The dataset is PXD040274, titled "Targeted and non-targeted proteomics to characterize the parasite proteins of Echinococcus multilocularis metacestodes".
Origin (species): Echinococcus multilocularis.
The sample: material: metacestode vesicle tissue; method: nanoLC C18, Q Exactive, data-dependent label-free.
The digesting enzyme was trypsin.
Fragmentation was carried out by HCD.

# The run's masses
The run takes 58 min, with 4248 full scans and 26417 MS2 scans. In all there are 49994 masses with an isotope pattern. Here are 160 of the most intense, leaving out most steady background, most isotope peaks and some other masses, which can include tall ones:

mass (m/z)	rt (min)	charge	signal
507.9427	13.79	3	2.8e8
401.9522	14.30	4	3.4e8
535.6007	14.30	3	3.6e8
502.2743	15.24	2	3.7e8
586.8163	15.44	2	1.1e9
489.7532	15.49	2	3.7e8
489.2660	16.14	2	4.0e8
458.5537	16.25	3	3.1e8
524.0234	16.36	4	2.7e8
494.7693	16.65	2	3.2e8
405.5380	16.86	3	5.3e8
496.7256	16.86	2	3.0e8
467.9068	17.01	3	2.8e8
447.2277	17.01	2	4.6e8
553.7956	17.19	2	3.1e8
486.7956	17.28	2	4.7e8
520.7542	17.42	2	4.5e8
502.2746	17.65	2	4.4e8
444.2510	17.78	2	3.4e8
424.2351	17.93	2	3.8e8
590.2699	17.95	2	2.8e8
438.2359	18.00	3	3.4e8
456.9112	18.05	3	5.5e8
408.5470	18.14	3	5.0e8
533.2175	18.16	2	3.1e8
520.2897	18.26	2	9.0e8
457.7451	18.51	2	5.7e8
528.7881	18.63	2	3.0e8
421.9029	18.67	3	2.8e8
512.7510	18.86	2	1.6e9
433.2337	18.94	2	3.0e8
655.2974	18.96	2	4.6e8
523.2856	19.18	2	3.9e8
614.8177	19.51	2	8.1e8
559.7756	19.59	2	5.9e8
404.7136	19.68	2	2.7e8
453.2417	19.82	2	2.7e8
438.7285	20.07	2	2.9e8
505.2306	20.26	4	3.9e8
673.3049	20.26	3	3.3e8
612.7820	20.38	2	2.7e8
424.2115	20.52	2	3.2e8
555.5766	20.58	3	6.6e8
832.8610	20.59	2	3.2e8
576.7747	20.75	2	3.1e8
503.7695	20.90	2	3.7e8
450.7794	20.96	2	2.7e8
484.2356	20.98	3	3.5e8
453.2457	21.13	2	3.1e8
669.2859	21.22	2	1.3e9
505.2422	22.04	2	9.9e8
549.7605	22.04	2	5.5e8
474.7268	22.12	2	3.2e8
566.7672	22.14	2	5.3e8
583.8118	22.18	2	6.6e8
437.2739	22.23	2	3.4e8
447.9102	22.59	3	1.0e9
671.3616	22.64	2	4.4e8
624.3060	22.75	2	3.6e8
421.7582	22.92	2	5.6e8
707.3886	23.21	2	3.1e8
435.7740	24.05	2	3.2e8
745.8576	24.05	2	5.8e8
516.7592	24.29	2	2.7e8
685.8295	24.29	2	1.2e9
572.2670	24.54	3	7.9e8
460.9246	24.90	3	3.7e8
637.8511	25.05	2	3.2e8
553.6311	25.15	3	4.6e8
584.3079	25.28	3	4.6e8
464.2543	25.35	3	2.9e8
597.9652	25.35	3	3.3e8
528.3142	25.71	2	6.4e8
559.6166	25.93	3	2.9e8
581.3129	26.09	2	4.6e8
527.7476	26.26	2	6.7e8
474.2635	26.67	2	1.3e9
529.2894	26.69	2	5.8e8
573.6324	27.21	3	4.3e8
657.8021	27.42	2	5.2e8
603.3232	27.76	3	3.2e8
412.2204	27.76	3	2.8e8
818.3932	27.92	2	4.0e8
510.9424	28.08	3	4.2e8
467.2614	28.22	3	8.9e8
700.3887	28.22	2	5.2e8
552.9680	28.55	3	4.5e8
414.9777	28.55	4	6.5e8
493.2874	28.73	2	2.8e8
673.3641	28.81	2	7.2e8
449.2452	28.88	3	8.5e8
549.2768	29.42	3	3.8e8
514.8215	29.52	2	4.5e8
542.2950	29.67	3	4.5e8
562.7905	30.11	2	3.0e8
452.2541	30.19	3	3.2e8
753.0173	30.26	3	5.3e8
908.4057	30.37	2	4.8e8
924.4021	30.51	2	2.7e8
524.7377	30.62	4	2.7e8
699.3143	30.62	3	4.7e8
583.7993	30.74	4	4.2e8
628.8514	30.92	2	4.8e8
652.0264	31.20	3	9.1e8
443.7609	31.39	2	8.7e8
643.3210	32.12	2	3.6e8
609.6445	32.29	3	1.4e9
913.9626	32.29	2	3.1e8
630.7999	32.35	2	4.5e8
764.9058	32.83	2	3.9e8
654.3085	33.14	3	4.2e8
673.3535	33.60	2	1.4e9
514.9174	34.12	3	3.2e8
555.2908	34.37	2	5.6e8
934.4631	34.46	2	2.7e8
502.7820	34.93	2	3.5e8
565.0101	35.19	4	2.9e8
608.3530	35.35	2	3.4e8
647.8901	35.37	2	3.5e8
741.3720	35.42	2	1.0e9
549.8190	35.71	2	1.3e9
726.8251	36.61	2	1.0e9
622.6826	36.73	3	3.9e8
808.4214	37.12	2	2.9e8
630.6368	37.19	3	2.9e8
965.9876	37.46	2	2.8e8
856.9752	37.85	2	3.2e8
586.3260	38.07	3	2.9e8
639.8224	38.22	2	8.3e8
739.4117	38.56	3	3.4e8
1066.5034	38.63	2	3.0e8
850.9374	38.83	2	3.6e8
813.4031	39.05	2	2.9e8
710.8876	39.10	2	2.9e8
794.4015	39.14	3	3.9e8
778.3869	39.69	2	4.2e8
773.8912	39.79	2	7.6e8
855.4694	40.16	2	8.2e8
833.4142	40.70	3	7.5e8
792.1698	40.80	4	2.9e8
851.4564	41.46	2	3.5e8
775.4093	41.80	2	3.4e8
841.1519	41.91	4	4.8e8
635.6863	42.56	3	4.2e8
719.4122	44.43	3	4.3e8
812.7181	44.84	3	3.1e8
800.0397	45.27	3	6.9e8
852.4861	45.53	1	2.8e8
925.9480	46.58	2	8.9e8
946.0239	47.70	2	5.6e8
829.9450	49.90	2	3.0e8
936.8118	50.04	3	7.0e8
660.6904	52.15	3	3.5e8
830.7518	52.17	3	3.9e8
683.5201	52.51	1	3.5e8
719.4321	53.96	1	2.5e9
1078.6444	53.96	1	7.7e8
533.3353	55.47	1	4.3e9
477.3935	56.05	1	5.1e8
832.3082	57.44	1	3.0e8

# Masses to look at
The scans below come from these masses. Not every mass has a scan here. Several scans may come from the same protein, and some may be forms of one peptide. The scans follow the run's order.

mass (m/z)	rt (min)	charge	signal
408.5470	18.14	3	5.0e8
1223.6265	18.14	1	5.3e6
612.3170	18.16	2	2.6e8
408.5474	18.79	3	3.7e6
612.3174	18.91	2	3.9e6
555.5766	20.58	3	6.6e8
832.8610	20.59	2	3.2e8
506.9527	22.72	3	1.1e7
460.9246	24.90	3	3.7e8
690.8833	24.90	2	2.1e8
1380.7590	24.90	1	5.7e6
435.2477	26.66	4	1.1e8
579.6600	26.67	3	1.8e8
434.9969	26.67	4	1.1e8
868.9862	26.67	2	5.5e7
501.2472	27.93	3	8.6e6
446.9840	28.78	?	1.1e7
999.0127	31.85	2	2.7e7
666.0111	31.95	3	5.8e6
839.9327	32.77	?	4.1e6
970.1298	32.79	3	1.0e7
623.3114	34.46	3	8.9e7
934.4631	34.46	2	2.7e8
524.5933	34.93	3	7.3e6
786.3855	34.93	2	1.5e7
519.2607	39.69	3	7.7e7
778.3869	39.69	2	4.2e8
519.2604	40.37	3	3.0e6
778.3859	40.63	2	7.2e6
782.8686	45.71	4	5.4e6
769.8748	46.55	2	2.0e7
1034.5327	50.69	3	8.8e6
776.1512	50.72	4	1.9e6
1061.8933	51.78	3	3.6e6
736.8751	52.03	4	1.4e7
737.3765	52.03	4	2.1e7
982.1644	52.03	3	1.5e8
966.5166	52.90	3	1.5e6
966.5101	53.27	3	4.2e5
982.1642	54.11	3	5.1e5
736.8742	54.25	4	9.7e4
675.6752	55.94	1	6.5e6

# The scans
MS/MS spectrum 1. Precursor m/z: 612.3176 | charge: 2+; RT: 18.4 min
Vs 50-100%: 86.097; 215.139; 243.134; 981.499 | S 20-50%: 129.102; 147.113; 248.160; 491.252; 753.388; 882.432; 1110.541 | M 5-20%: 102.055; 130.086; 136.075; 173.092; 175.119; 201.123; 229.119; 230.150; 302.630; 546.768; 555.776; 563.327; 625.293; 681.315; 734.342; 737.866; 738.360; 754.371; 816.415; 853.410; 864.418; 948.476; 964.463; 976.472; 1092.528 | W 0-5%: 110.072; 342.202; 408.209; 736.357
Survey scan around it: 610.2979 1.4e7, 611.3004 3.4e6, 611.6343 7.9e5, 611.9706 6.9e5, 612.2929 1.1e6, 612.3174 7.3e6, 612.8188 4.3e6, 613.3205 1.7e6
Call: IEVEYRGETK
Estimated confidence: very strong
Source protein: Heat shock 70 kDa protein 4 (EmuJ_001085400, A0A068YEZ5)
What each peak is: y1 147.11 | y2 248.16 | y6 753.39 | y7 882.43 | y8 981.50 | y8(2+) 491.25 | y9 1110.54 | y9(2+) 555.78 | b2 243.13 | b3 342.20 | b8 976.47 | y1-18 129.10 | y1-17 130.09 | y2-18 230.15 | y6-17 736.36 | y7-18 864.42 | y9-18 1092.53 | y9-18(2+) 546.77 | a2 215.14 | a8 948.48 | int. EV-28 201.12 | int. EV 229.12 | immonium L/I 86.10 | immonium E 102.06 | immonium Y 136.08

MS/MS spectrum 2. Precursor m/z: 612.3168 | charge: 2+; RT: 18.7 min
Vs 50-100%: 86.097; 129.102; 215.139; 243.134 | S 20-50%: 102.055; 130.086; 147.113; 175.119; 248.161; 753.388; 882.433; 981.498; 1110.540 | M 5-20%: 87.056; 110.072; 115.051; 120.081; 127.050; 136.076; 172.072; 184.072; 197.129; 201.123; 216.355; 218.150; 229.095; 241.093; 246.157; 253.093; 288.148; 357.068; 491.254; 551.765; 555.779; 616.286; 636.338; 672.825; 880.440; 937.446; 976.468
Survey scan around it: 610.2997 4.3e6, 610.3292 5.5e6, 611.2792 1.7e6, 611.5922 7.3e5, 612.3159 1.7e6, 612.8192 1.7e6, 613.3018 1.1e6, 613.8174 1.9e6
The same precursor as scan 1 and at about the same time. Shared peaks include scan 1's y1, y2, y6, y7, y8, y8(2+), y9 and y9(2+).
Call: IEVEYRGETK
Estimated confidence: very strong
Source protein: Heat shock 70 kDa protein 4 (EmuJ_001085400, A0A068YEZ5)
What each peak is: y1 147.11 | y2 248.16 | y6 753.39 | y7 882.43 | y8 981.50 | y8(2+) 491.25 | y9 1110.54 | y9(2+) 555.78 | b2 243.13 | b8 976.47 | y1-18 129.10 | y1-17 130.09 | a2 215.14 | immonium L/I 86.10 | immonium E 102.06 | immonium Y 136.08

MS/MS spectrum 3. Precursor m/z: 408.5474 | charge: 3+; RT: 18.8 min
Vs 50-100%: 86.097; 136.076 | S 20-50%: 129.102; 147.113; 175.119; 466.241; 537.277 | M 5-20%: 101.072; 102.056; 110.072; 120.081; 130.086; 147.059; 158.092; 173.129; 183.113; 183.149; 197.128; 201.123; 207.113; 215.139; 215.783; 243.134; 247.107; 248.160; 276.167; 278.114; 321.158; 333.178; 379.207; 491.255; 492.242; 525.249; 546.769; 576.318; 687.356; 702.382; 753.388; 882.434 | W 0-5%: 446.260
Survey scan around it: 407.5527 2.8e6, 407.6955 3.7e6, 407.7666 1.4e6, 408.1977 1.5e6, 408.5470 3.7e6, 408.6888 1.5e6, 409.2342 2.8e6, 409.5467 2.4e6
The same neutral mass as scan 1, in a different charge state and at about the same time. Recurring here: scan 1's b2, y1, y2, y6, y7 and y8(2+).
Call: IEVEYRGETK
Estimated confidence: very strong
Source protein: Heat shock 70 kDa protein 4 (EmuJ_001085400, A0A068YEZ5)
What each peak is: y1 147.11 | y2 248.16 | y6 753.39 | y7 882.43 | y8(2+) 491.26 | b2 243.13 | y1-18 129.10 | y1-17 130.09 | y9-18(2+) 546.77 | a2 215.14 | immonium L/I 86.10 | immonium E 102.06 | immonium Y 136.08
Probable second peptide in the scan: GGYASGFR (2+, m/z 407.70): y1 175.12 | b3 278.11 | y3 379.21 | y4 466.24 | y5 537.28

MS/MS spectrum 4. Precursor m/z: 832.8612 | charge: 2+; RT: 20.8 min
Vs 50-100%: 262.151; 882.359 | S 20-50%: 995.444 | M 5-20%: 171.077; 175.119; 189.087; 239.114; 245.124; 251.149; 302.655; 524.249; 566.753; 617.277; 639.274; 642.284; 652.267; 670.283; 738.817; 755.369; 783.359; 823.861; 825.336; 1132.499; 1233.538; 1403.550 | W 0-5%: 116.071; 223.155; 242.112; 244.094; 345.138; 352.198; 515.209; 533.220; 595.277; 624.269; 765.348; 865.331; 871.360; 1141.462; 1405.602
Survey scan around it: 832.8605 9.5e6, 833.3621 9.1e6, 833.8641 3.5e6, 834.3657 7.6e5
Call: STAGDTHLGGEDFDSR
Estimated confidence: very strong
Source protein: Heat shock 70 kDa protein 4 (EmuJ_001085400, A0A068YEZ5)
What each peak is: y1 175.12 | y2 262.15 | y4 524.25 | y5 639.27 | y7 825.34 | y8 882.36 | y9 995.44 | y10 1132.50 | y10(2+) 566.75 | y11 1233.54 | y11(2+) 617.28 | y13 1405.60 | y14(2+) 738.82 | b2 189.09 | b6 533.22 | b7 670.28 | b8 783.36 | b12 1141.46 | y2-17 245.12 | y8-17 865.33 | b2-18 171.08 | b3-18 242.11 | b6-18 515.21 | b7-18 652.27 | b8-18 765.35 | a7 642.28 | a8 755.37 | precursor-18(2+) 823.86 | int. HL-28 223.16 | int. TH 239.11 | int. AGD 244.09 | int. HL 251.15 | int. TAGD 345.14 | int. THL 352.20

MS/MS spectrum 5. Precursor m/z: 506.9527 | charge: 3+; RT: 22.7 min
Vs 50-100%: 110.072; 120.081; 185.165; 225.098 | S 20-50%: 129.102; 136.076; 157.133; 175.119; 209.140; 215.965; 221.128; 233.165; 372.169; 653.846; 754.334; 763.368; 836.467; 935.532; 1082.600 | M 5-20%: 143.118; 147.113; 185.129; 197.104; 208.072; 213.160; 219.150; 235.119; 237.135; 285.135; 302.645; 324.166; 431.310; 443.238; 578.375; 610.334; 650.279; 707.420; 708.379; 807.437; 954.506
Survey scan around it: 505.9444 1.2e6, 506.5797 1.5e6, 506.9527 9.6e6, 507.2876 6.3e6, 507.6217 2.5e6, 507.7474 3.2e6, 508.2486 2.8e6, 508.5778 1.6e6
Call: LVSHFVEEFKRK
Estimated confidence: very strong
Source protein: Heat shock 70 kDa protein 4 (EmuJ_001085400, A0A068YEZ5)
What each peak is: y1 147.11 | y3 431.31 | y4 578.38 | y5 707.42 | y6 836.47 | y7 935.53 | y8 1082.60 | y9(2+) 610.33 | y10(2+) 653.85 | b2 213.16 | y1-18 129.10 | a2 185.17 | int. SH-28 197.10 | int. SH 225.10 | int. HF 285.14 | int. VSH 324.17 | int. SHF 372.17 | immonium H 110.07 | immonium F 120.08

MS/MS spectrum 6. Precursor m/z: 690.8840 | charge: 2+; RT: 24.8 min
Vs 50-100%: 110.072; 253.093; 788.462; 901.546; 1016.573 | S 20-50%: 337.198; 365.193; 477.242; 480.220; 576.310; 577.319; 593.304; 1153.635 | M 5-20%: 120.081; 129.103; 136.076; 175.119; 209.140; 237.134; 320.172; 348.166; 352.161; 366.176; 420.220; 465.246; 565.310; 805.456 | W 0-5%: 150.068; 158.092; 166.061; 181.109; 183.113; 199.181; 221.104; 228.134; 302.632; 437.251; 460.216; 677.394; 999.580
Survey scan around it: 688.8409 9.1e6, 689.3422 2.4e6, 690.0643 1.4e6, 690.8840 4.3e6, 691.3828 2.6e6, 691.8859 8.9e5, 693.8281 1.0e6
Call: GAVHDIVLVGGSTR
Estimated confidence: very strong
Source protein: Heat shock 70 kDa protein 4 (EmuJ_001085400, A0A068YEZ5)
What each peak is: y1 175.12 | y4 420.22 | y5 477.24 | y6 576.31 | y8 788.46 | y9 901.55 | y10 1016.57 | y11 1153.64 | y11(2+) 577.32 | b3 228.13 | b4 365.19 | b5 480.22 | b6 593.30 | b8 805.46 | y1-17 158.09 | y5-17 460.22 | a4 337.20 | a6 565.31 | int. VH-28 209.14 | int. VH 237.13 | int. HD 253.09 | int. VHD 352.16 | int. HDI 366.18 | int. VHDI 465.25 | immonium H 110.07

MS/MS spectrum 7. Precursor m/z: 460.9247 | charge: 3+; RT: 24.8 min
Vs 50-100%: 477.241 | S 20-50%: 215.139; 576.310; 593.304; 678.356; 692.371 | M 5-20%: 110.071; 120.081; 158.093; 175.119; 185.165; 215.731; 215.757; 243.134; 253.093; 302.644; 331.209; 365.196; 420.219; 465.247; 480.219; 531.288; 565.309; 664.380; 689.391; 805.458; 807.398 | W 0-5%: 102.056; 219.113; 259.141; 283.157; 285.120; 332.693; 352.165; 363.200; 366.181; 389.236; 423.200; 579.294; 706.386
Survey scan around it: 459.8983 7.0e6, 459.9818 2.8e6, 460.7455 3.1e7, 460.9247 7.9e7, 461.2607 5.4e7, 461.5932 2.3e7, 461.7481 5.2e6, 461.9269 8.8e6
The same neutral mass as scan 6, at another charge and at about the same time. Recurring here: that scan's b4, b5, b6, b8, y1, y4, y5 and y6.
Call: GAVHDIVLVGGSTR
Estimated confidence: very strong
Source protein: Heat shock 70 kDa protein 4 (EmuJ_001085400, A0A068YEZ5)
What each peak is: y1 175.12 | y3 363.20 | y4 420.22 | y5 477.24 | y6 576.31 | y7 689.39 | b4 365.20 | b5 480.22 | b6 593.30 | b7 692.37 | b8 805.46 | y1-17 158.09 | y2-17 259.14 | a6 565.31 | a7 664.38 | int. HD 253.09 | int. AVHD 423.20 | int. VHDI 465.25 | immonium H 110.07
Probable second peptide in the scan: LEFAEGVR (2+, m/z 460.75): b2 243.13 | y3 331.21 | y5 531.29 | y6 678.36 | y7 807.40

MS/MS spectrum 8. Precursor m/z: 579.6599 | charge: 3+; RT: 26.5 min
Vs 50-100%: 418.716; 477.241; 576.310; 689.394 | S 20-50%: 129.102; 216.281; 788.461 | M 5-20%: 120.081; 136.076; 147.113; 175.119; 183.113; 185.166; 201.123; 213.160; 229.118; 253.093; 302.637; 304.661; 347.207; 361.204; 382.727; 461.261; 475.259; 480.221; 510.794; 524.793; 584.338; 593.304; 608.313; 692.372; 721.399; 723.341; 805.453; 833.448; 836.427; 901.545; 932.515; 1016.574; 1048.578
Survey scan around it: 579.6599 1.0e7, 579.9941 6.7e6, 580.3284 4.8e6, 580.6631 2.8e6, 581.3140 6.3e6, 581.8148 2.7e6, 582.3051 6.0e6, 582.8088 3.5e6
Relative to scan 6, this peptide measures about 356.20 Da heavier. Shared peaks include that scan's y1, y5, y6, y8, y9 and y10. Moved by the same mass: that scan's b3 to 584.34 (b6 here), b4 to 721.40 (b7 here), b5 to 836.43 (b8 here).
Call: LDKGAVHDIVLVGGSTR
Estimated confidence: very strong
Source protein: Heat shock 70 kDa protein 4 (EmuJ_001085400, A0A068YEZ5)
What each peak is: y1 175.12 | y5 477.24 | y6 576.31 | y7 689.39 | y8 788.46 | y9 901.55 | y10 1016.57 | b2 229.12 | b6 584.34 | b7 721.40 | b7(2+) 361.20 | b8 836.43 | b8(2+) 418.72 | b9(2+) 475.26 | b10 1048.58 | b10(2+) 524.79 | a2 201.12 | int. IV-28 185.17 | int. IV 213.16 | int. HD 253.09

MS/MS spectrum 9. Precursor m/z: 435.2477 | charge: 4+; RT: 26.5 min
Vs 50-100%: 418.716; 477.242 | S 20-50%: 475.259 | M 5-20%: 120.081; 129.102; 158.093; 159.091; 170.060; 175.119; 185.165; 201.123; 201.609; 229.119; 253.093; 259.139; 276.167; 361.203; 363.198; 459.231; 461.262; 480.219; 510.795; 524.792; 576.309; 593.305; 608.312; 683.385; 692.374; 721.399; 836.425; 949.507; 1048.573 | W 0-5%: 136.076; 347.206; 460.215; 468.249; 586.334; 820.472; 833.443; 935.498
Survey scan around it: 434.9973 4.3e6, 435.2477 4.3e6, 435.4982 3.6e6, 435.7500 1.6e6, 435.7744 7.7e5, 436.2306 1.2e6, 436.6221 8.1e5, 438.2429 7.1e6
Call: LDKGAVHDIVLVGGSTR with an M+1 precursor
Estimated confidence: very strong
Source protein: Heat shock 70 kDa protein 4 (EmuJ_001085400, A0A068YEZ5)
What each peak is: y1 175.12 | y2 276.17 | y3 363.20 | y5 477.24 | y6 576.31 | b2 229.12 | b7 721.40 | b7(2+) 361.20 | b8 836.43 | b8(2+) 418.72 | b9 949.51 | b9(2+) 475.26 | b10 1048.57 | b10(2+) 524.79 | y1-17 158.09 | y2-17 259.14 | y4-18(2+) 201.61 | y5-18 459.23 | y5-17 460.22 | b5-17 468.25 | a2 201.12 | int. HD 253.09

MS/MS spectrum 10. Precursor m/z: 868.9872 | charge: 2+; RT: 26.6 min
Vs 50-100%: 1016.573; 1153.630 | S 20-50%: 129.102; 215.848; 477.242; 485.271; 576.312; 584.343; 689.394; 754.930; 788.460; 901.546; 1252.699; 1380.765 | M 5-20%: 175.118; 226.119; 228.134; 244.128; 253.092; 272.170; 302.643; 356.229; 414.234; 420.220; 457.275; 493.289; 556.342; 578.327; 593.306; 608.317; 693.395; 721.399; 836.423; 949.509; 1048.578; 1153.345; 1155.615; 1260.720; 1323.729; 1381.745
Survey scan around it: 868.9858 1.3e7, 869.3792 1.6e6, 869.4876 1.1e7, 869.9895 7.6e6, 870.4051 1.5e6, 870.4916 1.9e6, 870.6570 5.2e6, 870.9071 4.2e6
The same neutral mass as scan 8, in a different charge state and at about the same time. Recurring here: scan 8's b10, y1, y5, y6, y7, y8, y9 and y10.
Call: LDKGAVHDIVLVGGSTR
Estimated confidence: very strong
Source protein: Heat shock 70 kDa protein 4 (EmuJ_001085400, A0A068YEZ5)
What each peak is: y1 175.12 | y4 420.22 | y5 477.24 | y6 576.31 | y7 689.39 | y8 788.46 | y9 901.55 | y10 1016.57 | y11 1153.63 | y12 1252.70 | y13 1323.73 | y14 1380.77 | y15(2+) 754.93 | b4 414.23 | b5 485.27 | b6 584.34 | b7 721.40 | b8 836.42 | b9 949.51 | b10 1048.58 | b12 1260.72 | a5 457.28 | a6 556.34 | int. GAV 228.13 | int. DK 244.13 | int. HD 253.09 | int. KGAV 356.23

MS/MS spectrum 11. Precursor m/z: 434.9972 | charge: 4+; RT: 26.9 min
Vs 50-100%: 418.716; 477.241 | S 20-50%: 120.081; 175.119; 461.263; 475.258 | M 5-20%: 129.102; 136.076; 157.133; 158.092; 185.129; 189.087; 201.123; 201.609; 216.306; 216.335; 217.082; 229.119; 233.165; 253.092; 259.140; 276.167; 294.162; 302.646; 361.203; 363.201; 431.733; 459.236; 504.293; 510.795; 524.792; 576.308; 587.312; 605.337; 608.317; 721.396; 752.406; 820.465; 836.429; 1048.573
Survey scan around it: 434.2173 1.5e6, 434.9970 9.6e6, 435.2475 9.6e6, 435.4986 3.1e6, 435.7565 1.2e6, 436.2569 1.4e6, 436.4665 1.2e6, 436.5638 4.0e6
Same neutral mass as scan 10, in a different charge state and at about the same time. Recurring here: scan 10's b7, b8, b10, y1, y5 and y6.
Call: LDKGAVHDIVLVGGSTR
Estimated confidence: very strong
Source protein: Heat shock 70 kDa protein 4 (EmuJ_001085400, A0A068YEZ5)
What each peak is: y1 175.12 | y2 276.17 | y3 363.20 | y5 477.24 | y6 576.31 | b2 229.12 | b7 721.40 | b7(2+) 361.20 | b8 836.43 | b8(2+) 418.72 | b9(2+) 475.26 | b10 1048.57 | b10(2+) 524.79 | y1-17 158.09 | y2-17 259.14 | y4-18(2+) 201.61 | y5-18 459.24 | a2 201.12 | int. ST 189.09 | int. HD 253.09

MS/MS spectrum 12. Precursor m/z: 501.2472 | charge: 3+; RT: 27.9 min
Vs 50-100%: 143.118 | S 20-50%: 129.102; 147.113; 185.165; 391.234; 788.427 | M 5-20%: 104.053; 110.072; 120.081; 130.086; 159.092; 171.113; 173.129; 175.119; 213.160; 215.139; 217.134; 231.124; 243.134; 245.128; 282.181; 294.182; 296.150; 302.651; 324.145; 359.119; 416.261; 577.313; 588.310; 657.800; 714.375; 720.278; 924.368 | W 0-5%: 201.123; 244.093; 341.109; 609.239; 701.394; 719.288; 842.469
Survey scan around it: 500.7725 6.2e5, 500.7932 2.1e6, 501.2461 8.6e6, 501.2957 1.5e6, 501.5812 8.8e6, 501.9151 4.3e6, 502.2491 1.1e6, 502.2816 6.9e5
Call: AVQDDMKHWPFK
Estimated confidence: very strong
Source protein: Heat shock 70 kDa protein 4 (EmuJ_001085400, A0A068YEZ5)
What each peak is: y1 147.11 | y2 294.18 | y3 391.23 | y4 577.31 | y5 714.38 | y6 842.47 | b2 171.11 | y1-18 129.10 | y1-17 130.09 | y10-17(2+) 657.80 | a2 143.12 | int. PF-28 217.13 | int. QD 244.09 | int. PF 245.13 | int. HW-28 296.15 | int. HW 324.15 | int. QDD 359.12 | immonium M 104.05 | immonium H 110.07 | immonium F 120.08 | immonium W 159.09
Probable second peptide in the scan: VLSIGDGIAR (2+, m/z 500.79): y1 175.12 | b2 213.16 | y4 416.26 | y6 588.31 | y7 701.39 | y8 788.43

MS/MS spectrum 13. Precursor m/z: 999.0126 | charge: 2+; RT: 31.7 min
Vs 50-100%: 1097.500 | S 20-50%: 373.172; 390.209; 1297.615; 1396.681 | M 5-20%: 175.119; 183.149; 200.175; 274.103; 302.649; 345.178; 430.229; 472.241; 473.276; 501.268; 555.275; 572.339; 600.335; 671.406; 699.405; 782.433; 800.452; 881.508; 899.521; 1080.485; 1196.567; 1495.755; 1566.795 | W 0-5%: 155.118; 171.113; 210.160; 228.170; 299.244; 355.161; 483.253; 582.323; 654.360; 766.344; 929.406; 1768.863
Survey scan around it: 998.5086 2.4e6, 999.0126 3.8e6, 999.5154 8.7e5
Call: KVSDAVVTVPAYFNDSQR with an M+1 precursor
Estimated confidence: very strong
Source protein: Heat shock 70 kDa protein 4 (EmuJ_001085400, A0A068YEZ5)
What each peak is: y1 175.12 | y3 390.21 | y6 766.34 | y7 929.41 | y9 1097.50 | y10 1196.57 | y11 1297.62 | y12 1396.68 | y13 1495.76 | y14 1566.80 | y16 1768.86 | b2 228.17 | b4 430.23 | b5 501.27 | b6 600.34 | b7 699.41 | b8 800.45 | b9 899.52 | y9-17 1080.49 | b2-18 210.16 | b5-18 483.25 | b6-18 582.32 | b8-18 782.43 | b9-18 881.51 | a2 200.18 | a6 572.34 | a7 671.41 | int. AV 171.11 | int. SDA 274.10 | int. VSDA 373.17

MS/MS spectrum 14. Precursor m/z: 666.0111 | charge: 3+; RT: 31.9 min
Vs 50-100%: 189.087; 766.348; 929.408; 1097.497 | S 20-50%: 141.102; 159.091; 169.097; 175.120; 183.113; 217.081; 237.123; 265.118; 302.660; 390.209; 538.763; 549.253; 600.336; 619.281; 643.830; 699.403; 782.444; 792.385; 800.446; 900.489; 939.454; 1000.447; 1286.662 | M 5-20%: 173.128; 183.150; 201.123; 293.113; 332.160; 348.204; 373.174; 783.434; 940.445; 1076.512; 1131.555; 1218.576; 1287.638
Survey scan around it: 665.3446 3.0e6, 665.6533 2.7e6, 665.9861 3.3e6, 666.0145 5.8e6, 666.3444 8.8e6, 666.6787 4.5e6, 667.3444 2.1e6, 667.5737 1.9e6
Call: KVSDAVVTVPAYFNDSQR
Estimated confidence: very strong
Source protein: Heat shock 70 kDa protein 4 (EmuJ_001085400, A0A068YEZ5)
What each peak is: y1 175.12 | y3 390.21 | y5 619.28 | y6 766.35 | y7 929.41 | y8 1000.45 | y9 1097.50 | y9(2+) 549.25 | b6 600.34 | b7 699.40 | b8 800.45 | b8-18 782.44 | b8-17 783.43 | int. PA-28 141.10 | int. PA 169.10 | int. VT-28 173.13 | int. VT-18 183.11 | int. VT 201.12 | int. PAY 332.16 | int. VSDA 373.17

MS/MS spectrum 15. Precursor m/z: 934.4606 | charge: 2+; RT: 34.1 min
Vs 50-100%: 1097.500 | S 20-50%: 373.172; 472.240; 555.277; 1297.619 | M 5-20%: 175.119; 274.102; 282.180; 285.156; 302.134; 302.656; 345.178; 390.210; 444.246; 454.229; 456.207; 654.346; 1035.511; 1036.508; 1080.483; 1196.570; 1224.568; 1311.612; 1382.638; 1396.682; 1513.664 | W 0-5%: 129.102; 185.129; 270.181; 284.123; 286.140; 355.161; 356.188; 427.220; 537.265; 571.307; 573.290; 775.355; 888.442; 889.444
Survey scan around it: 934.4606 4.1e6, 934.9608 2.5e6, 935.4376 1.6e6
Relative to scan 14, this peptide measures about 128.10 Da lighter. Shared peaks include scan 14's y1, y3 and y9. Shifted by that mass: scan 14's b6 to 472.24 (b5 here), b7 to 571.31 (b6 here).
Call: VSDAVVTVPAYFNDSQR
Estimated confidence: very strong
Source protein: Heat shock 70 kDa protein 4 (EmuJ_001085400, A0A068YEZ5)
What each peak is: y1 175.12 | y3 390.21 | y9 1097.50 | y10 1196.57 | y11 1297.62 | y12 1396.68 | b3 302.13 | b4 373.17 | b5 472.24 | b6 571.31 | y9-17 1080.48 | b3-18 284.12 | b4-18 355.16 | b5-18 454.23 | b7-18 654.35 | a4 345.18 | a5 444.25 | int. AVV 270.18 | int. SDA 274.10 | int. DAV 286.14
Probable second peptide in the scan: VGQAMASSEEDAYEILR (2+, m/z 934.94): b3 285.16 | y10 1224.57 | y11 1311.61 | y12 1382.64

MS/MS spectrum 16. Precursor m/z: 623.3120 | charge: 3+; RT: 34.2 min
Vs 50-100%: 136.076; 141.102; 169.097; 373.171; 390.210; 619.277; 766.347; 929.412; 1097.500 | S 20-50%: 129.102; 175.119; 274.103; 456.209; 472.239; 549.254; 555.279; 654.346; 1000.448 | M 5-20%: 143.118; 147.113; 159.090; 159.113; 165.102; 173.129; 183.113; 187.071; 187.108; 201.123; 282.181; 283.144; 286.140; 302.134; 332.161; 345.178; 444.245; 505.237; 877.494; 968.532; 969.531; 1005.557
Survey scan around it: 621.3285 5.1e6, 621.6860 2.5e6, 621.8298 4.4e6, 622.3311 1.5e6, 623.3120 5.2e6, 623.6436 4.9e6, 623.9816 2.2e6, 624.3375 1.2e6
The same neutral mass as scan 15, at another charge and at about the same time. Shared peaks include scan 15's b3, b4, b5, y1, y3 and y9.
Call: VSDAVVTVPAYFNDSQR
Estimated confidence: very strong
Source protein: Heat shock 70 kDa protein 4 (EmuJ_001085400, A0A068YEZ5)
What each peak is: y1 175.12 | y3 390.21 | y4 505.24 | y5 619.28 | y6 766.35 | y7 929.41 | y8 1000.45 | y9 1097.50 | y9(2+) 549.25 | b2 187.11 | b3 302.13 | b4 373.17 | b5 472.24 | b2-18 169.10 | b7-18 654.35 | a2 159.11 | a4 345.18 | a5 444.25 | int. VT-28 173.13 | int. VT-18 183.11 | int. DA 187.07 | int. VT 201.12 | int. SDA 274.10 | int. DAV 286.14 | int. PAY 332.16 | immonium Y 136.08

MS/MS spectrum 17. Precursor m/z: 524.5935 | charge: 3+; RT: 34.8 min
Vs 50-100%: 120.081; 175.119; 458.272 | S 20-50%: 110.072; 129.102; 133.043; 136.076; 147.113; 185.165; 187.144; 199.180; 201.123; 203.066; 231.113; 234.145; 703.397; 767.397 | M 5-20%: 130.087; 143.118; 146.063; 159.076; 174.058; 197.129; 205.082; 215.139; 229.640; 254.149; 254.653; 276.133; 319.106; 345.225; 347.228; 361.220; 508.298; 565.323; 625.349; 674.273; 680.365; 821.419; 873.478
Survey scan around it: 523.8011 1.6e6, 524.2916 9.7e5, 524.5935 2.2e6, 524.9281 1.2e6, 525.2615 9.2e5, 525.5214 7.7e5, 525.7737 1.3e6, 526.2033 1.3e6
Call: QFSAEEISSM(ox)VLSK
Estimated confidence: strong
Source protein: Heat shock 70 kDa protein 4 (EmuJ_001085400, A0A068YEZ5)
What each peak is: y1 147.11 | y2 234.15 | y3 347.23 | y6 680.37 | y7 767.40 | b2 276.13 | y1-18 129.10 | y1-17 130.09 | y4-17(2+) 215.14 | y7-64 703.40 | b6-18 674.27 | immonium F 120.08

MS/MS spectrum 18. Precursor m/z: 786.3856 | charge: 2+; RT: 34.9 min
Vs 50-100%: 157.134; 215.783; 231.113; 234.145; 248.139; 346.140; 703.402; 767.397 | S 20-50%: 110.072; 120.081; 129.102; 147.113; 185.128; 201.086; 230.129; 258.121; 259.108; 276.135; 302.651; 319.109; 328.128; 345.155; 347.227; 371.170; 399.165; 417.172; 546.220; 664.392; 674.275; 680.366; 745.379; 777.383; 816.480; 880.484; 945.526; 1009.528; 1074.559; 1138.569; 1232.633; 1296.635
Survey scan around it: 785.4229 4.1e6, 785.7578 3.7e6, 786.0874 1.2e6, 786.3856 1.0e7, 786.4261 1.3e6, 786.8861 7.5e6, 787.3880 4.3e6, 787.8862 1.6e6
Same neutral mass as scan 17, in a different charge state and at about the same time. Shared peaks include that scan's b2, y1, y2, y3, y6 and y7.
Call: QFSAEEISSM(ox)VLSK
Estimated confidence: very strong
Source protein: Heat shock 70 kDa protein 4 (EmuJ_001085400, A0A068YEZ5)
What each peak is: y1 147.11 | y2 234.15 | y3 347.23 | y6 680.37 | y7 767.40 | y8 880.48 | y9 1009.53 | y10 1138.57 | y12 1296.64 | b2 276.14 | y1-18 129.10 | y7-64 703.40 | y8-64 816.48 | y9-64 945.53 | y12-64 1232.63 | b2-18 258.12 | b2-17 259.11 | b3-18 345.16 | b3-17 346.14 | b4-17 417.17 | b5-17 546.22 | b6-18 674.28 | a2 248.14 | precursor-18(2+) 777.38 | int. AE 201.09 | immonium F 120.08

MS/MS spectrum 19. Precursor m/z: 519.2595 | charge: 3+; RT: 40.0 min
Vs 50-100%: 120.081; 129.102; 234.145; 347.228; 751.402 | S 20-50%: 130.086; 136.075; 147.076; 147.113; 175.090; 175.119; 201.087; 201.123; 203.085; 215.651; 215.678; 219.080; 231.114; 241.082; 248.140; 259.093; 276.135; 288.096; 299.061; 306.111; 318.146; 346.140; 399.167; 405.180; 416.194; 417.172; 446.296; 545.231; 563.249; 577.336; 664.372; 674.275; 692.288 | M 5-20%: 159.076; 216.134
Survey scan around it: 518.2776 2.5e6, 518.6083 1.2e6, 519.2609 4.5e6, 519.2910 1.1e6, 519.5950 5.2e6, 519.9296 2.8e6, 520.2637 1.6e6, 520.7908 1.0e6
Compared with scan 18, the neutral mass is about 16.00 Da lighter. The peaks in common include that scan's b2, y1, y2 and y3. Moved by the same mass: that scan's y6 to 664.37, y7 to 751.40.
Call: QFSAEEISSMVLSK
Estimated confidence: very strong
Source protein: Heat shock 70 kDa protein 4 (EmuJ_001085400, A0A068YEZ5)
What each peak is: y1 147.11 | y2 234.15 | y3 347.23 | y4 446.30 | y5 577.34 | y6 664.37 | y7 751.40 | b2 276.14 | b5 563.25 | b6 692.29 | y1-18 129.10 | y1-17 130.09 | y2-18 216.13 | b3-17 346.14 | b4-18 416.19 | b4-17 417.17 | b5-18 545.23 | b6-18 674.28 | a2 248.14 | int. SA 159.08 | int. AE 201.09 | int. IS 201.12 | int. SM 219.08 | int. MV 231.11 | int. EE-18 241.08 | int. EE 259.09 | int. SSM 306.11 | int. SMV 318.15 | int. SSMV 405.18 | immonium F 120.08

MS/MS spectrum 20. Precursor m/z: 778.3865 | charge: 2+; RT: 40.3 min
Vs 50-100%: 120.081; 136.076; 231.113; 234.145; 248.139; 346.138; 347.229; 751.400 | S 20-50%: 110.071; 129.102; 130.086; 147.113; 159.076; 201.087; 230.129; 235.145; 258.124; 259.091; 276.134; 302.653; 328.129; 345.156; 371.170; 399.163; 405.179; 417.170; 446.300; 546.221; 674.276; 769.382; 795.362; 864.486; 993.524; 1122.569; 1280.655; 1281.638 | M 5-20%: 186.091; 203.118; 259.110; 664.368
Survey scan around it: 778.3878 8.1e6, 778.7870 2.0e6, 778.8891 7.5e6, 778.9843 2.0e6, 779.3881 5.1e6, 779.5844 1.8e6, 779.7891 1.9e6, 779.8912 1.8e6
Same neutral mass as scan 19, in a different charge state and at about the same time. The peaks in common include scan 19's b2, y1, y2, y3, y4, y6 and y7.
Call: QFSAEEISSMVLSK
Estimated confidence: very strong
Source protein: Heat shock 70 kDa protein 4 (EmuJ_001085400, A0A068YEZ5)
What each peak is: y1 147.11 | y2 234.15 | y3 347.23 | y4 446.30 | y6 664.37 | y7 751.40 | y8 864.49 | y9 993.52 | y10 1122.57 | b2 276.13 | y1-18 129.10 | y1-17 130.09 | b2-18 258.12 | b2-17 259.11 | b3-18 345.16 | b3-17 346.14 | b5-17 546.22 | b6-18 674.28 | a2 248.14 | precursor-18(2+) 769.38 | int. SA 159.08 | int. AE 201.09 | int. EE 259.09 | int. SSMV 405.18 | immonium F 120.08

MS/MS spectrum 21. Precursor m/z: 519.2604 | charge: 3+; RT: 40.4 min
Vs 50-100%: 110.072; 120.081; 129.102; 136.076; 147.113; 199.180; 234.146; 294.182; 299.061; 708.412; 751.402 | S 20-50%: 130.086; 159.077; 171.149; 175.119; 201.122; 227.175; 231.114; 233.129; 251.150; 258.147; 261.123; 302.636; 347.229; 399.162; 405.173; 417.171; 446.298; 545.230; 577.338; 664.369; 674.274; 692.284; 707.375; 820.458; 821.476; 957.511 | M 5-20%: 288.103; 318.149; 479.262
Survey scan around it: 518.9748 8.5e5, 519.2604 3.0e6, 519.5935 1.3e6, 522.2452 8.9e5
The same neutral mass as scan 20, at another charge and at about the same time. Recurring here: scan 20's y1, y2, y3, y4, y6 and y7.
Call: QFSAEEISSMVLSK
Estimated confidence: very strong
Source protein: Heat shock 70 kDa protein 4 (EmuJ_001085400, A0A068YEZ5)
What each peak is: y1 147.11 | y2 234.15 | y3 347.23 | y4 446.30 | y5 577.34 | y6 664.37 | y7 751.40 | b6 692.28 | y1-18 129.10 | y1-17 130.09 | b5-18 545.23 | b6-18 674.27 | int. SMV 318.15 | immonium F 120.08

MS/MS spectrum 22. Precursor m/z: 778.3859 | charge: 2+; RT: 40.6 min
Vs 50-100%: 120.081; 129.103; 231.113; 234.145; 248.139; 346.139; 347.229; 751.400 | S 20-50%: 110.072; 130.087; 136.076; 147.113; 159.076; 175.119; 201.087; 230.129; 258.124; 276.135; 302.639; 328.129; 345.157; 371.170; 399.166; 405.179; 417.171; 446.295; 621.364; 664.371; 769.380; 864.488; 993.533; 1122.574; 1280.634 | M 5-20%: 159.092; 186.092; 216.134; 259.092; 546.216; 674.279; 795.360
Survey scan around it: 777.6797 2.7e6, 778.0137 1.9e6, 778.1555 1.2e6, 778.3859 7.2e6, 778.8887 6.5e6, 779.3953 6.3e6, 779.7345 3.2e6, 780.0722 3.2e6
Same neutral mass as scan 19, in a different charge state. Recurring here: scan 19's b2, y1, y2, y3, y4, y6 and y7.
Call: QFSAEEISSMVLSK
Estimated confidence: very strong
Source protein: Heat shock 70 kDa protein 4 (EmuJ_001085400, A0A068YEZ5)
What each peak is: y1 147.11 | y2 234.15 | y3 347.23 | y4 446.30 | y6 664.37 | y7 751.40 | y8 864.49 | y9 993.53 | y10 1122.57 | y12 1280.63 | b2 276.14 | y1-18 129.10 | y1-17 130.09 | y2-18 216.13 | b2-18 258.12 | b3-18 345.16 | b3-17 346.14 | b5-17 546.22 | b6-18 674.28 | a2 248.14 | precursor-18(2+) 769.38 | int. SA 159.08 | int. AE 201.09 | int. EE 259.09 | int. SSMV 405.18 | immonium F 120.08

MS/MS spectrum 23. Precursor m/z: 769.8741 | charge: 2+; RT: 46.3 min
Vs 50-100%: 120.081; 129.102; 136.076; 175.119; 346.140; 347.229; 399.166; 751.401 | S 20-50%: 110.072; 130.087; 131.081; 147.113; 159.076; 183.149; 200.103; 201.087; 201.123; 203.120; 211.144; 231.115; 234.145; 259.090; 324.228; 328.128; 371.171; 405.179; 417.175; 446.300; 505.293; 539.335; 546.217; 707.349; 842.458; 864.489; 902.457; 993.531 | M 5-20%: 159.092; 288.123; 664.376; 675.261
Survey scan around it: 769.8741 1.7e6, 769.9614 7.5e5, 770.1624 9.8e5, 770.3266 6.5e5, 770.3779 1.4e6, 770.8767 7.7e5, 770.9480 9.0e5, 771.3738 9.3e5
Compared with scan 19, this peptide measures about 17.02 Da lighter. Recurring here: that scan's y1, y2, y3, y4, y6 and y7. Moved by the same mass: that scan's b5 to 546.22, b6 to 675.26.
Call: (pyro)-QFSAEEISSMVLSK
Estimated confidence: very strong
Source protein: Heat shock 70 kDa protein 4 (EmuJ_001085400, A0A068YEZ5)
What each peak is: y1 147.11 | y2 234.15 | y3 347.23 | y4 446.30 | y6 664.38 | y7 751.40 | y8 864.49 | y9 993.53 | b3 346.14 | b4 417.18 | b5 546.22 | b6 675.26 | y1-18 129.10 | y1-17 130.09 | b3-18 328.13 | b4-18 399.17 | a2 231.12 | int. SA-28 131.08 | int. SA 159.08 | int. AE 201.09 | int. IS 201.12 | int. SSMV 405.18 | immonium F 120.08

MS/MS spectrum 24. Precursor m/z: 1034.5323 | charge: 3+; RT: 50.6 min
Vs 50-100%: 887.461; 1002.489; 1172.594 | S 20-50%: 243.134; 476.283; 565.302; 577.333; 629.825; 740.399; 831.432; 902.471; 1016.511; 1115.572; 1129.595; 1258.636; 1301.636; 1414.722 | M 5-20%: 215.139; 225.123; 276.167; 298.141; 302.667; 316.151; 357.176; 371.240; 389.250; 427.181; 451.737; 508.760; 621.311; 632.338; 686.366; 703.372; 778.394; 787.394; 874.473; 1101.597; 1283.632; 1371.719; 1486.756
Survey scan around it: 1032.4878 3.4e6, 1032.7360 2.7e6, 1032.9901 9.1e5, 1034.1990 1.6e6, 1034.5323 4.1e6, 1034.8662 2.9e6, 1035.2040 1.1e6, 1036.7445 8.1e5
Call: RTLSSSAQANIEIDSLLEGIDFYTSITR with an M+1 precursor
Estimated confidence: very strong
Source protein: Heat shock 70 kDa protein 4 (EmuJ_001085400, A0A068YEZ5)
What each peak is: y2 276.17 | y3 389.25 | y4 476.28 | y5 577.33 | y6 740.40 | y7 887.46 | y8 1002.49 | y9 1115.57 | y10 1172.59 | y11 1301.64 | y12 1414.72 | b3 371.24 | b6 632.34 | b7 703.37 | b8 831.43 | b9 902.47 | b9(2+) 451.74 | b10 1016.51 | b10(2+) 508.76 | b11 1129.60 | b11(2+) 565.30 | b12 1258.64 | b12(2+) 629.83 | b13 1371.72 | b13(2+) 686.37 | b14 1486.76 | b15(2+) 787.39 | y11-18 1283.63 | b12-17(2+) 621.31 | b15-18(2+) 778.39 | a9 874.47 | a11 1101.60 | int. TL 215.14 | int. IE-18 225.12 | int. IE 243.13 | int. IDS-18 298.14 | int. IDS 316.15 | int. NIE 357.18

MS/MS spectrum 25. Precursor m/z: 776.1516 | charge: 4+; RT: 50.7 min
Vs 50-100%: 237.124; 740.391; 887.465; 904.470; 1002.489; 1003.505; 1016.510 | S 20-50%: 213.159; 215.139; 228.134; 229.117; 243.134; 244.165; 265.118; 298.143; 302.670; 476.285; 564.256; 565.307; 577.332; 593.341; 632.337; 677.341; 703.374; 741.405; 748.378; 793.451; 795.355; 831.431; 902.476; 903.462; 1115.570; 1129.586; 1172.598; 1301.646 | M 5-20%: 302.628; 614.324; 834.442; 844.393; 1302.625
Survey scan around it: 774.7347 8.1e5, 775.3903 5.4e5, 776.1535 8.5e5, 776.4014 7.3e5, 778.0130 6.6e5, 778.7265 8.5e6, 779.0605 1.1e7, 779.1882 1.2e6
Call: RTLSSSAQANIEIDSLLEGIDFYTSITR with an M+1 precursor
Estimated confidence: very strong
Source protein: Heat shock 70 kDa protein 4 (EmuJ_001085400, A0A068YEZ5)
What each peak is: y4 476.29 | y5 577.33 | y6 740.39 | y7 887.47 | y8 1002.49 | y9 1115.57 | y10 1172.60 | y11 1301.65 | b6 632.34 | b7 703.37 | b8 831.43 | b9 902.48 | b10 1016.51 | b11 1129.59 | b11(2+) 565.31 | b6-18 614.32 | int. TL 215.14 | int. NI 228.13 | int. ID 229.12 | int. YT-28 237.12 | int. IE 243.13 | int. YT 265.12

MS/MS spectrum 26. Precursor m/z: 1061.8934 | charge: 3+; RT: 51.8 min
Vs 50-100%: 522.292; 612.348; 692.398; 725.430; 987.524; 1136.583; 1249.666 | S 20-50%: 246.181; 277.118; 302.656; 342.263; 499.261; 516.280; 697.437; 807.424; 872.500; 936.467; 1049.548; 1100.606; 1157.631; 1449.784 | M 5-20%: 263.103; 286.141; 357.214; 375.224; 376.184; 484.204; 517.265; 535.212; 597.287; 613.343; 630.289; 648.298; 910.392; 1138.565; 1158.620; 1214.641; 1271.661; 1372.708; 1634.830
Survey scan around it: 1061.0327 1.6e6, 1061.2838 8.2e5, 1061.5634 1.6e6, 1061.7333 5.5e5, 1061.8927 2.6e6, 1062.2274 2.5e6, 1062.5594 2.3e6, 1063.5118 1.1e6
Call: ERNVLIFDLGGGTFDVSILSIEDGIFEVK with an M+1 precursor
Estimated confidence: very strong
Source protein: Heat shock 70 kDa protein 4 (EmuJ_001085400, A0A068YEZ5)
What each peak is: y2 246.18 | y3 375.22 | y4 522.29 | y6 692.40 | y7 807.42 | y8 936.47 | y9 1049.55 | y10 1136.58 | y11 1249.67 | y13 1449.78 | b4 499.26 | b5 612.35 | b6 725.43 | b7 872.50 | b8 987.52 | b9 1100.61 | b10 1157.63 | b11 1214.64 | b15 1634.83 | y3-18 357.21 | a6 697.44 | int. FD 263.10 | int. FE 277.12 | int. DLG 286.14 | int. IFD 376.18

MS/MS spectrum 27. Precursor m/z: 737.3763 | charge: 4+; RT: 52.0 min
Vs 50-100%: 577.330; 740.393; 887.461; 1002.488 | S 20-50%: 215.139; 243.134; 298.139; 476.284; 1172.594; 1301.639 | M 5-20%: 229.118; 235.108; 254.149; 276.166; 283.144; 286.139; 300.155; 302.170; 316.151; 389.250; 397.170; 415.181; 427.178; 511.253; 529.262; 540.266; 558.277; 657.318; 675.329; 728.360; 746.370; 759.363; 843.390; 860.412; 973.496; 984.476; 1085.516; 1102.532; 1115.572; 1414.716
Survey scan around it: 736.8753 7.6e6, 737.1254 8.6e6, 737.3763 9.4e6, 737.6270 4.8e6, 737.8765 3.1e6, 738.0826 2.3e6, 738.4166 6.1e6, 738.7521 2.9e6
Call: TLSSSAQANIEIDSLLEGIDFYTSITR with an M+2 precursor
Estimated confidence: very strong
Source protein: Heat shock 70 kDa protein 4 (EmuJ_001085400, A0A068YEZ5)
What each peak is: y2 276.17 | y3 389.25 | y4 476.28 | y5 577.33 | y6 740.39 | y7 887.46 | y8 1002.49 | y9 1115.57 | y10 1172.59 | y11 1301.64 | y12 1414.72 | b2 215.14 | b3 302.17 | b7 675.33 | b8 746.37 | b9 860.41 | b10 973.50 | b11 1102.53 | y8-18 984.48 | b6-18 529.26 | b7-18 657.32 | b8-18 728.36 | b9-17 843.39 | b11-17 1085.52 | int. ID 229.12 | int. IE 243.13 | int. GID 286.14 | int. IDS-18 298.14 | int. LEG 300.16 | int. IDS 316.15 | int. EGID 415.18

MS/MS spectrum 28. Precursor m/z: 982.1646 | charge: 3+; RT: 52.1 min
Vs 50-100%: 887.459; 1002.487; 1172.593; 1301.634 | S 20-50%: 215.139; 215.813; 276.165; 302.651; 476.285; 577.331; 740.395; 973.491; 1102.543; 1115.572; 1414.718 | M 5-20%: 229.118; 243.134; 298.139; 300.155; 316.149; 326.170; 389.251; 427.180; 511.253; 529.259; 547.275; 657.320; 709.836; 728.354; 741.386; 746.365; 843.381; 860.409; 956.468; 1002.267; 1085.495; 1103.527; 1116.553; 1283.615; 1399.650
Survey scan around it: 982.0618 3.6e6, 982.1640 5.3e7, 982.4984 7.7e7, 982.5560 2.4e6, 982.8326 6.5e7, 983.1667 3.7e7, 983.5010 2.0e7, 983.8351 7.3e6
Call: TLSSSAQANIEIDSLLEGIDFYTSITR
Estimated confidence: very strong
Source protein: Heat shock 70 kDa protein 4 (EmuJ_001085400, A0A068YEZ5)
What each peak is: y2 276.17 | y3 389.25 | y4 476.29 | y5 577.33 | y6 740.40 | y7 887.46 | y8 1002.49 | y9 1115.57 | y10 1172.59 | y11 1301.63 | y12 1414.72 | b2 215.14 | b6 547.28 | b8 746.37 | b9 860.41 | b10 973.49 | b11 1102.54 | y11-18 1283.62 | b6-18 529.26 | b7-18 657.32 | b8-18 728.35 | b9-17 843.38 | b10-17 956.47 | b14-18 1399.65 | int. ID 229.12 | int. IE 243.13 | int. IDS-18 298.14 | int. LEG 300.16 | int. IDS 316.15

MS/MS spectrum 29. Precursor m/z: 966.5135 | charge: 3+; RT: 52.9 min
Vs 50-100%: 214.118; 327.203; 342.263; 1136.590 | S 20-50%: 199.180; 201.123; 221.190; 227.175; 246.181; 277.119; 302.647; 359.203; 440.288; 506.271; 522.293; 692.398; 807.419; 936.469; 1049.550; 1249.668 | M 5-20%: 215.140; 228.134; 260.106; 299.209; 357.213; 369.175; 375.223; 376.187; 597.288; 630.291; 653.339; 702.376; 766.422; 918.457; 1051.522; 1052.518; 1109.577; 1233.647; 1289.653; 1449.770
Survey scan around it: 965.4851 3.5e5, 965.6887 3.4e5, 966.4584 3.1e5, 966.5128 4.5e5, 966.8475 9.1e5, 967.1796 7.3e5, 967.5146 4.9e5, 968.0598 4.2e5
Call: NVLIFDLGGGTFDVSILSIEDGIFEVK
Estimated confidence: very strong
Source protein: Heat shock 70 kDa protein 4 (EmuJ_001085400, A0A068YEZ5)
What each peak is: y2 246.18 | y3 375.22 | y4 522.29 | y6 692.40 | y7 807.42 | y8 936.47 | y9 1049.55 | y10 1136.59 | y11 1249.67 | y13 1449.77 | b2 214.12 | b3 327.20 | b4 440.29 | b6 702.38 | y3-18 357.21 | y8-18 918.46 | y14-17(2+) 766.42 | a3 299.21 | int. LI-28 199.18 | int. SI 201.12 | int. LI 227.18 | int. LGG 228.13 | int. FE 277.12 | int. IFD 376.19

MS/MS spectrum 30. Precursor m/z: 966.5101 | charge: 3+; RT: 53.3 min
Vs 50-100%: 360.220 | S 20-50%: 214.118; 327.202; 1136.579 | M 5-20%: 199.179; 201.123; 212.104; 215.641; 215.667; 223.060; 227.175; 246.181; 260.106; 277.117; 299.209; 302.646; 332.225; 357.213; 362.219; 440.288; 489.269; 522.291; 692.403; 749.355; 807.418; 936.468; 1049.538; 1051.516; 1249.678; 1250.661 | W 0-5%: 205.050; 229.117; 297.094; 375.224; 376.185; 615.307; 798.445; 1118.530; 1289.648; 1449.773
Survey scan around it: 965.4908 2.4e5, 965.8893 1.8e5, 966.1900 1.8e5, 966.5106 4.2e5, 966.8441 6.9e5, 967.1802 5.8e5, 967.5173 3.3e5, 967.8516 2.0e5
Same precursor as scan 29 and at about the same time. Recurring here: that scan's y4, y6, y7, y8, y9, y10, y11 and y13.
Call: NVLIFDLGGGTFDVSILSIEDGIFEVK
Estimated confidence: very strong
Source protein: Heat shock 70 kDa protein 4 (EmuJ_001085400, A0A068YEZ5)
What each peak is: y2 246.18 | y3 375.22 | y4 522.29 | y6 692.40 | y7 807.42 | y8 936.47 | y9 1049.54 | y10 1136.58 | y11 1249.68 | y13 1449.77 | b2 214.12 | b3 327.20 | b4 440.29 | y3-18 357.21 | b7-17 798.45 | a3 299.21 | int. LI-28 199.18 | int. SI 201.12 | int. LI 227.18 | int. DL 229.12 | int. FE 277.12 | int. IFD 376.19 | int. LIFD 489.27

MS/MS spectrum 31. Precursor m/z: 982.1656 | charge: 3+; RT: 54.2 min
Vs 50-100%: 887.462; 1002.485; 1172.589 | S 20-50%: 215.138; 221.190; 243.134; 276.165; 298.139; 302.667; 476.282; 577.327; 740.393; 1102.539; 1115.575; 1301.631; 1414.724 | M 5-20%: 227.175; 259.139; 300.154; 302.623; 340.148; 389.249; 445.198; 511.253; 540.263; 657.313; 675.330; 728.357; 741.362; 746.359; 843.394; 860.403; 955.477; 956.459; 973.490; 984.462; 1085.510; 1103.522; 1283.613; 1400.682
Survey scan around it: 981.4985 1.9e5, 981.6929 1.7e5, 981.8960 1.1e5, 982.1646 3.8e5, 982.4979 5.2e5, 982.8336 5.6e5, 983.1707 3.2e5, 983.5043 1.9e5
The same precursor as scan 28, but 2 min later. Recurring here: scan 28's y5, y6, y7, y8, y9, y10, y11 and y12.
Call: TLSSSAQANIEIDSLLEGIDFYTSITR
Estimated confidence: very strong
Source protein: Heat shock 70 kDa protein 4 (EmuJ_001085400, A0A068YEZ5)
What each peak is: y2 276.17 | y3 389.25 | y4 476.28 | y5 577.33 | y6 740.39 | y7 887.46 | y8 1002.49 | y9 1115.58 | y10 1172.59 | y11 1301.63 | y12 1414.72 | b2 215.14 | b7 675.33 | b8 746.36 | b9 860.40 | b10 973.49 | b11 1102.54 | y2-17 259.14 | y8-18 984.46 | y11-18 1283.61 | b7-18 657.31 | b8-18 728.36 | b9-17 843.39 | b10-18 955.48 | b10-17 956.46 | b11-17 1085.51 | int. LL 227.18 | int. IE 243.13 | int. LEG 300.15

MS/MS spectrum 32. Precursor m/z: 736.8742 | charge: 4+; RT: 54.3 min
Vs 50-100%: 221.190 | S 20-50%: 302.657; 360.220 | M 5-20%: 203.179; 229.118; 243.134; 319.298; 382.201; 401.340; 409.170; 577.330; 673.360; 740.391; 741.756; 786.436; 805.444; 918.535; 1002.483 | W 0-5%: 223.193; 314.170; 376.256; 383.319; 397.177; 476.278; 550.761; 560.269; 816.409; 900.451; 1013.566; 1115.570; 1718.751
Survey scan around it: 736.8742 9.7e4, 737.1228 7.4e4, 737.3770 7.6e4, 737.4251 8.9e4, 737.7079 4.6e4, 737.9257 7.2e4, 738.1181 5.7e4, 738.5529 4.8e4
Same neutral mass as scan 28, in a different charge state, but 2 min later. Shared peaks include scan 28's y4, y5, y6, y8 and y9.
Call: TLSSSAQANIEIDSLLEGIDFYTSITR
Estimated confidence: weak
Source protein: Heat shock 70 kDa protein 4 (EmuJ_001085400, A0A068YEZ5), if the peptide is right
What each peak is: y4 476.28 | y5 577.33 | y6 740.39 | y8 1002.48 | y9 1115.57

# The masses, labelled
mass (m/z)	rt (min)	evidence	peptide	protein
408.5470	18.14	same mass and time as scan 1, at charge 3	IEVEYRGETK	Heat shock 70 kDa protein 4 (A0A068YEZ5)
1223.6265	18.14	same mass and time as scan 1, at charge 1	IEVEYRGETK	Heat shock 70 kDa protein 4 (A0A068YEZ5)
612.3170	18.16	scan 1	IEVEYRGETK	Heat shock 70 kDa protein 4 (A0A068YEZ5)
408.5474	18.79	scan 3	IEVEYRGETK	Heat shock 70 kDa protein 4 (A0A068YEZ5)
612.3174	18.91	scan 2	IEVEYRGETK	Heat shock 70 kDa protein 4 (A0A068YEZ5)
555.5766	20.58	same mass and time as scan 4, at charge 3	STAGDTHLGGEDFDSR	Heat shock 70 kDa protein 4 (A0A068YEZ5)
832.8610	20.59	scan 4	STAGDTHLGGEDFDSR	Heat shock 70 kDa protein 4 (A0A068YEZ5)
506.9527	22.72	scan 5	LVSHFVEEFKRK	Heat shock 70 kDa protein 4 (A0A068YEZ5)
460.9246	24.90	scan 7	GAVHDIVLVGGSTR	Heat shock 70 kDa protein 4 (A0A068YEZ5)
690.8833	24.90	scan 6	GAVHDIVLVGGSTR	Heat shock 70 kDa protein 4 (A0A068YEZ5)
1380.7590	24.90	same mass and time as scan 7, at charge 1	GAVHDIVLVGGSTR	Heat shock 70 kDa protein 4 (A0A068YEZ5)
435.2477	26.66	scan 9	LDKGAVHDIVLVGGSTR with an M+1 precursor	Heat shock 70 kDa protein 4 (A0A068YEZ5)
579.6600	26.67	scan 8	LDKGAVHDIVLVGGSTR	Heat shock 70 kDa protein 4 (A0A068YEZ5)
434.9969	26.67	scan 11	LDKGAVHDIVLVGGSTR	Heat shock 70 kDa protein 4 (A0A068YEZ5)
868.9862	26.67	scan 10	LDKGAVHDIVLVGGSTR	Heat shock 70 kDa protein 4 (A0A068YEZ5)
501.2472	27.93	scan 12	AVQDDMKHWPFK	Heat shock 70 kDa protein 4 (A0A068YEZ5)
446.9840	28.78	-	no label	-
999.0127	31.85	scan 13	KVSDAVVTVPAYFNDSQR with an M+1 precursor	Heat shock 70 kDa protein 4 (A0A068YEZ5)
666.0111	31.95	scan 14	KVSDAVVTVPAYFNDSQR	Heat shock 70 kDa protein 4 (A0A068YEZ5)
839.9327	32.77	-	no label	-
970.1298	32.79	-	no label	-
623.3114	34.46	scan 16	VSDAVVTVPAYFNDSQR	Heat shock 70 kDa protein 4 (A0A068YEZ5)
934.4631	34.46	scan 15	VSDAVVTVPAYFNDSQR	Heat shock 70 kDa protein 4 (A0A068YEZ5)
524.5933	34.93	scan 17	QFSAEEISSM(ox)VLSK	Heat shock 70 kDa protein 4 (A0A068YEZ5)
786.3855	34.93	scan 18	QFSAEEISSM(ox)VLSK	Heat shock 70 kDa protein 4 (A0A068YEZ5)
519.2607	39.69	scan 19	QFSAEEISSMVLSK	Heat shock 70 kDa protein 4 (A0A068YEZ5)
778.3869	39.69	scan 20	QFSAEEISSMVLSK	Heat shock 70 kDa protein 4 (A0A068YEZ5)
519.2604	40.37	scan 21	QFSAEEISSMVLSK	Heat shock 70 kDa protein 4 (A0A068YEZ5)
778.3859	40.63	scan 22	QFSAEEISSMVLSK	Heat shock 70 kDa protein 4 (A0A068YEZ5)
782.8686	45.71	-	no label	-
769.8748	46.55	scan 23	(pyro)-QFSAEEISSMVLSK	Heat shock 70 kDa protein 4 (A0A068YEZ5)
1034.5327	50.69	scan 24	RTLSSSAQANIEIDSLLEGIDFYTSITR with an M+1 precursor	Heat shock 70 kDa protein 4 (A0A068YEZ5)
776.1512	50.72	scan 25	RTLSSSAQANIEIDSLLEGIDFYTSITR with an M+1 precursor	Heat shock 70 kDa protein 4 (A0A068YEZ5)
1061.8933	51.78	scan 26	ERNVLIFDLGGGTFDVSILSIEDGIFEVK with an M+1 precursor	Heat shock 70 kDa protein 4 (A0A068YEZ5)
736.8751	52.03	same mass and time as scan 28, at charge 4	TLSSSAQANIEIDSLLEGIDFYTSITR	Heat shock 70 kDa protein 4 (A0A068YEZ5)
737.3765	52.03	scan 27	TLSSSAQANIEIDSLLEGIDFYTSITR with an M+2 precursor	Heat shock 70 kDa protein 4 (A0A068YEZ5)
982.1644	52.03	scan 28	TLSSSAQANIEIDSLLEGIDFYTSITR	Heat shock 70 kDa protein 4 (A0A068YEZ5)
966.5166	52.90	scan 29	NVLIFDLGGGTFDVSILSIEDGIFEVK	Heat shock 70 kDa protein 4 (A0A068YEZ5)
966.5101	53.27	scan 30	NVLIFDLGGGTFDVSILSIEDGIFEVK	Heat shock 70 kDa protein 4 (A0A068YEZ5)
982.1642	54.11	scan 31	TLSSSAQANIEIDSLLEGIDFYTSITR	Heat shock 70 kDa protein 4 (A0A068YEZ5)
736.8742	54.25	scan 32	TLSSSAQANIEIDSLLEGIDFYTSITR (uncertain)	Heat shock 70 kDa protein 4 (A0A068YEZ5), if the peptide is right
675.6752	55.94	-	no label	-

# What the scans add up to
- Scans 1, 2, 3, 4, 5, 6, 7, 8, 9, 10, 11, 12, 13, 14, 15, 16, 17, 18, 19, 20, 21, 22, 23, 24, 25, 26, 27, 28, 29, 30 and 31: 13 peptides of Heat shock 70 kDa protein 4 (EmuJ_001085400, A0A068YEZ5). These scans cover residues 82-93, 103-126, 138-155, 192-248, 273-300 and 327-343 of its 651 residues. Scan 32 may belong here too.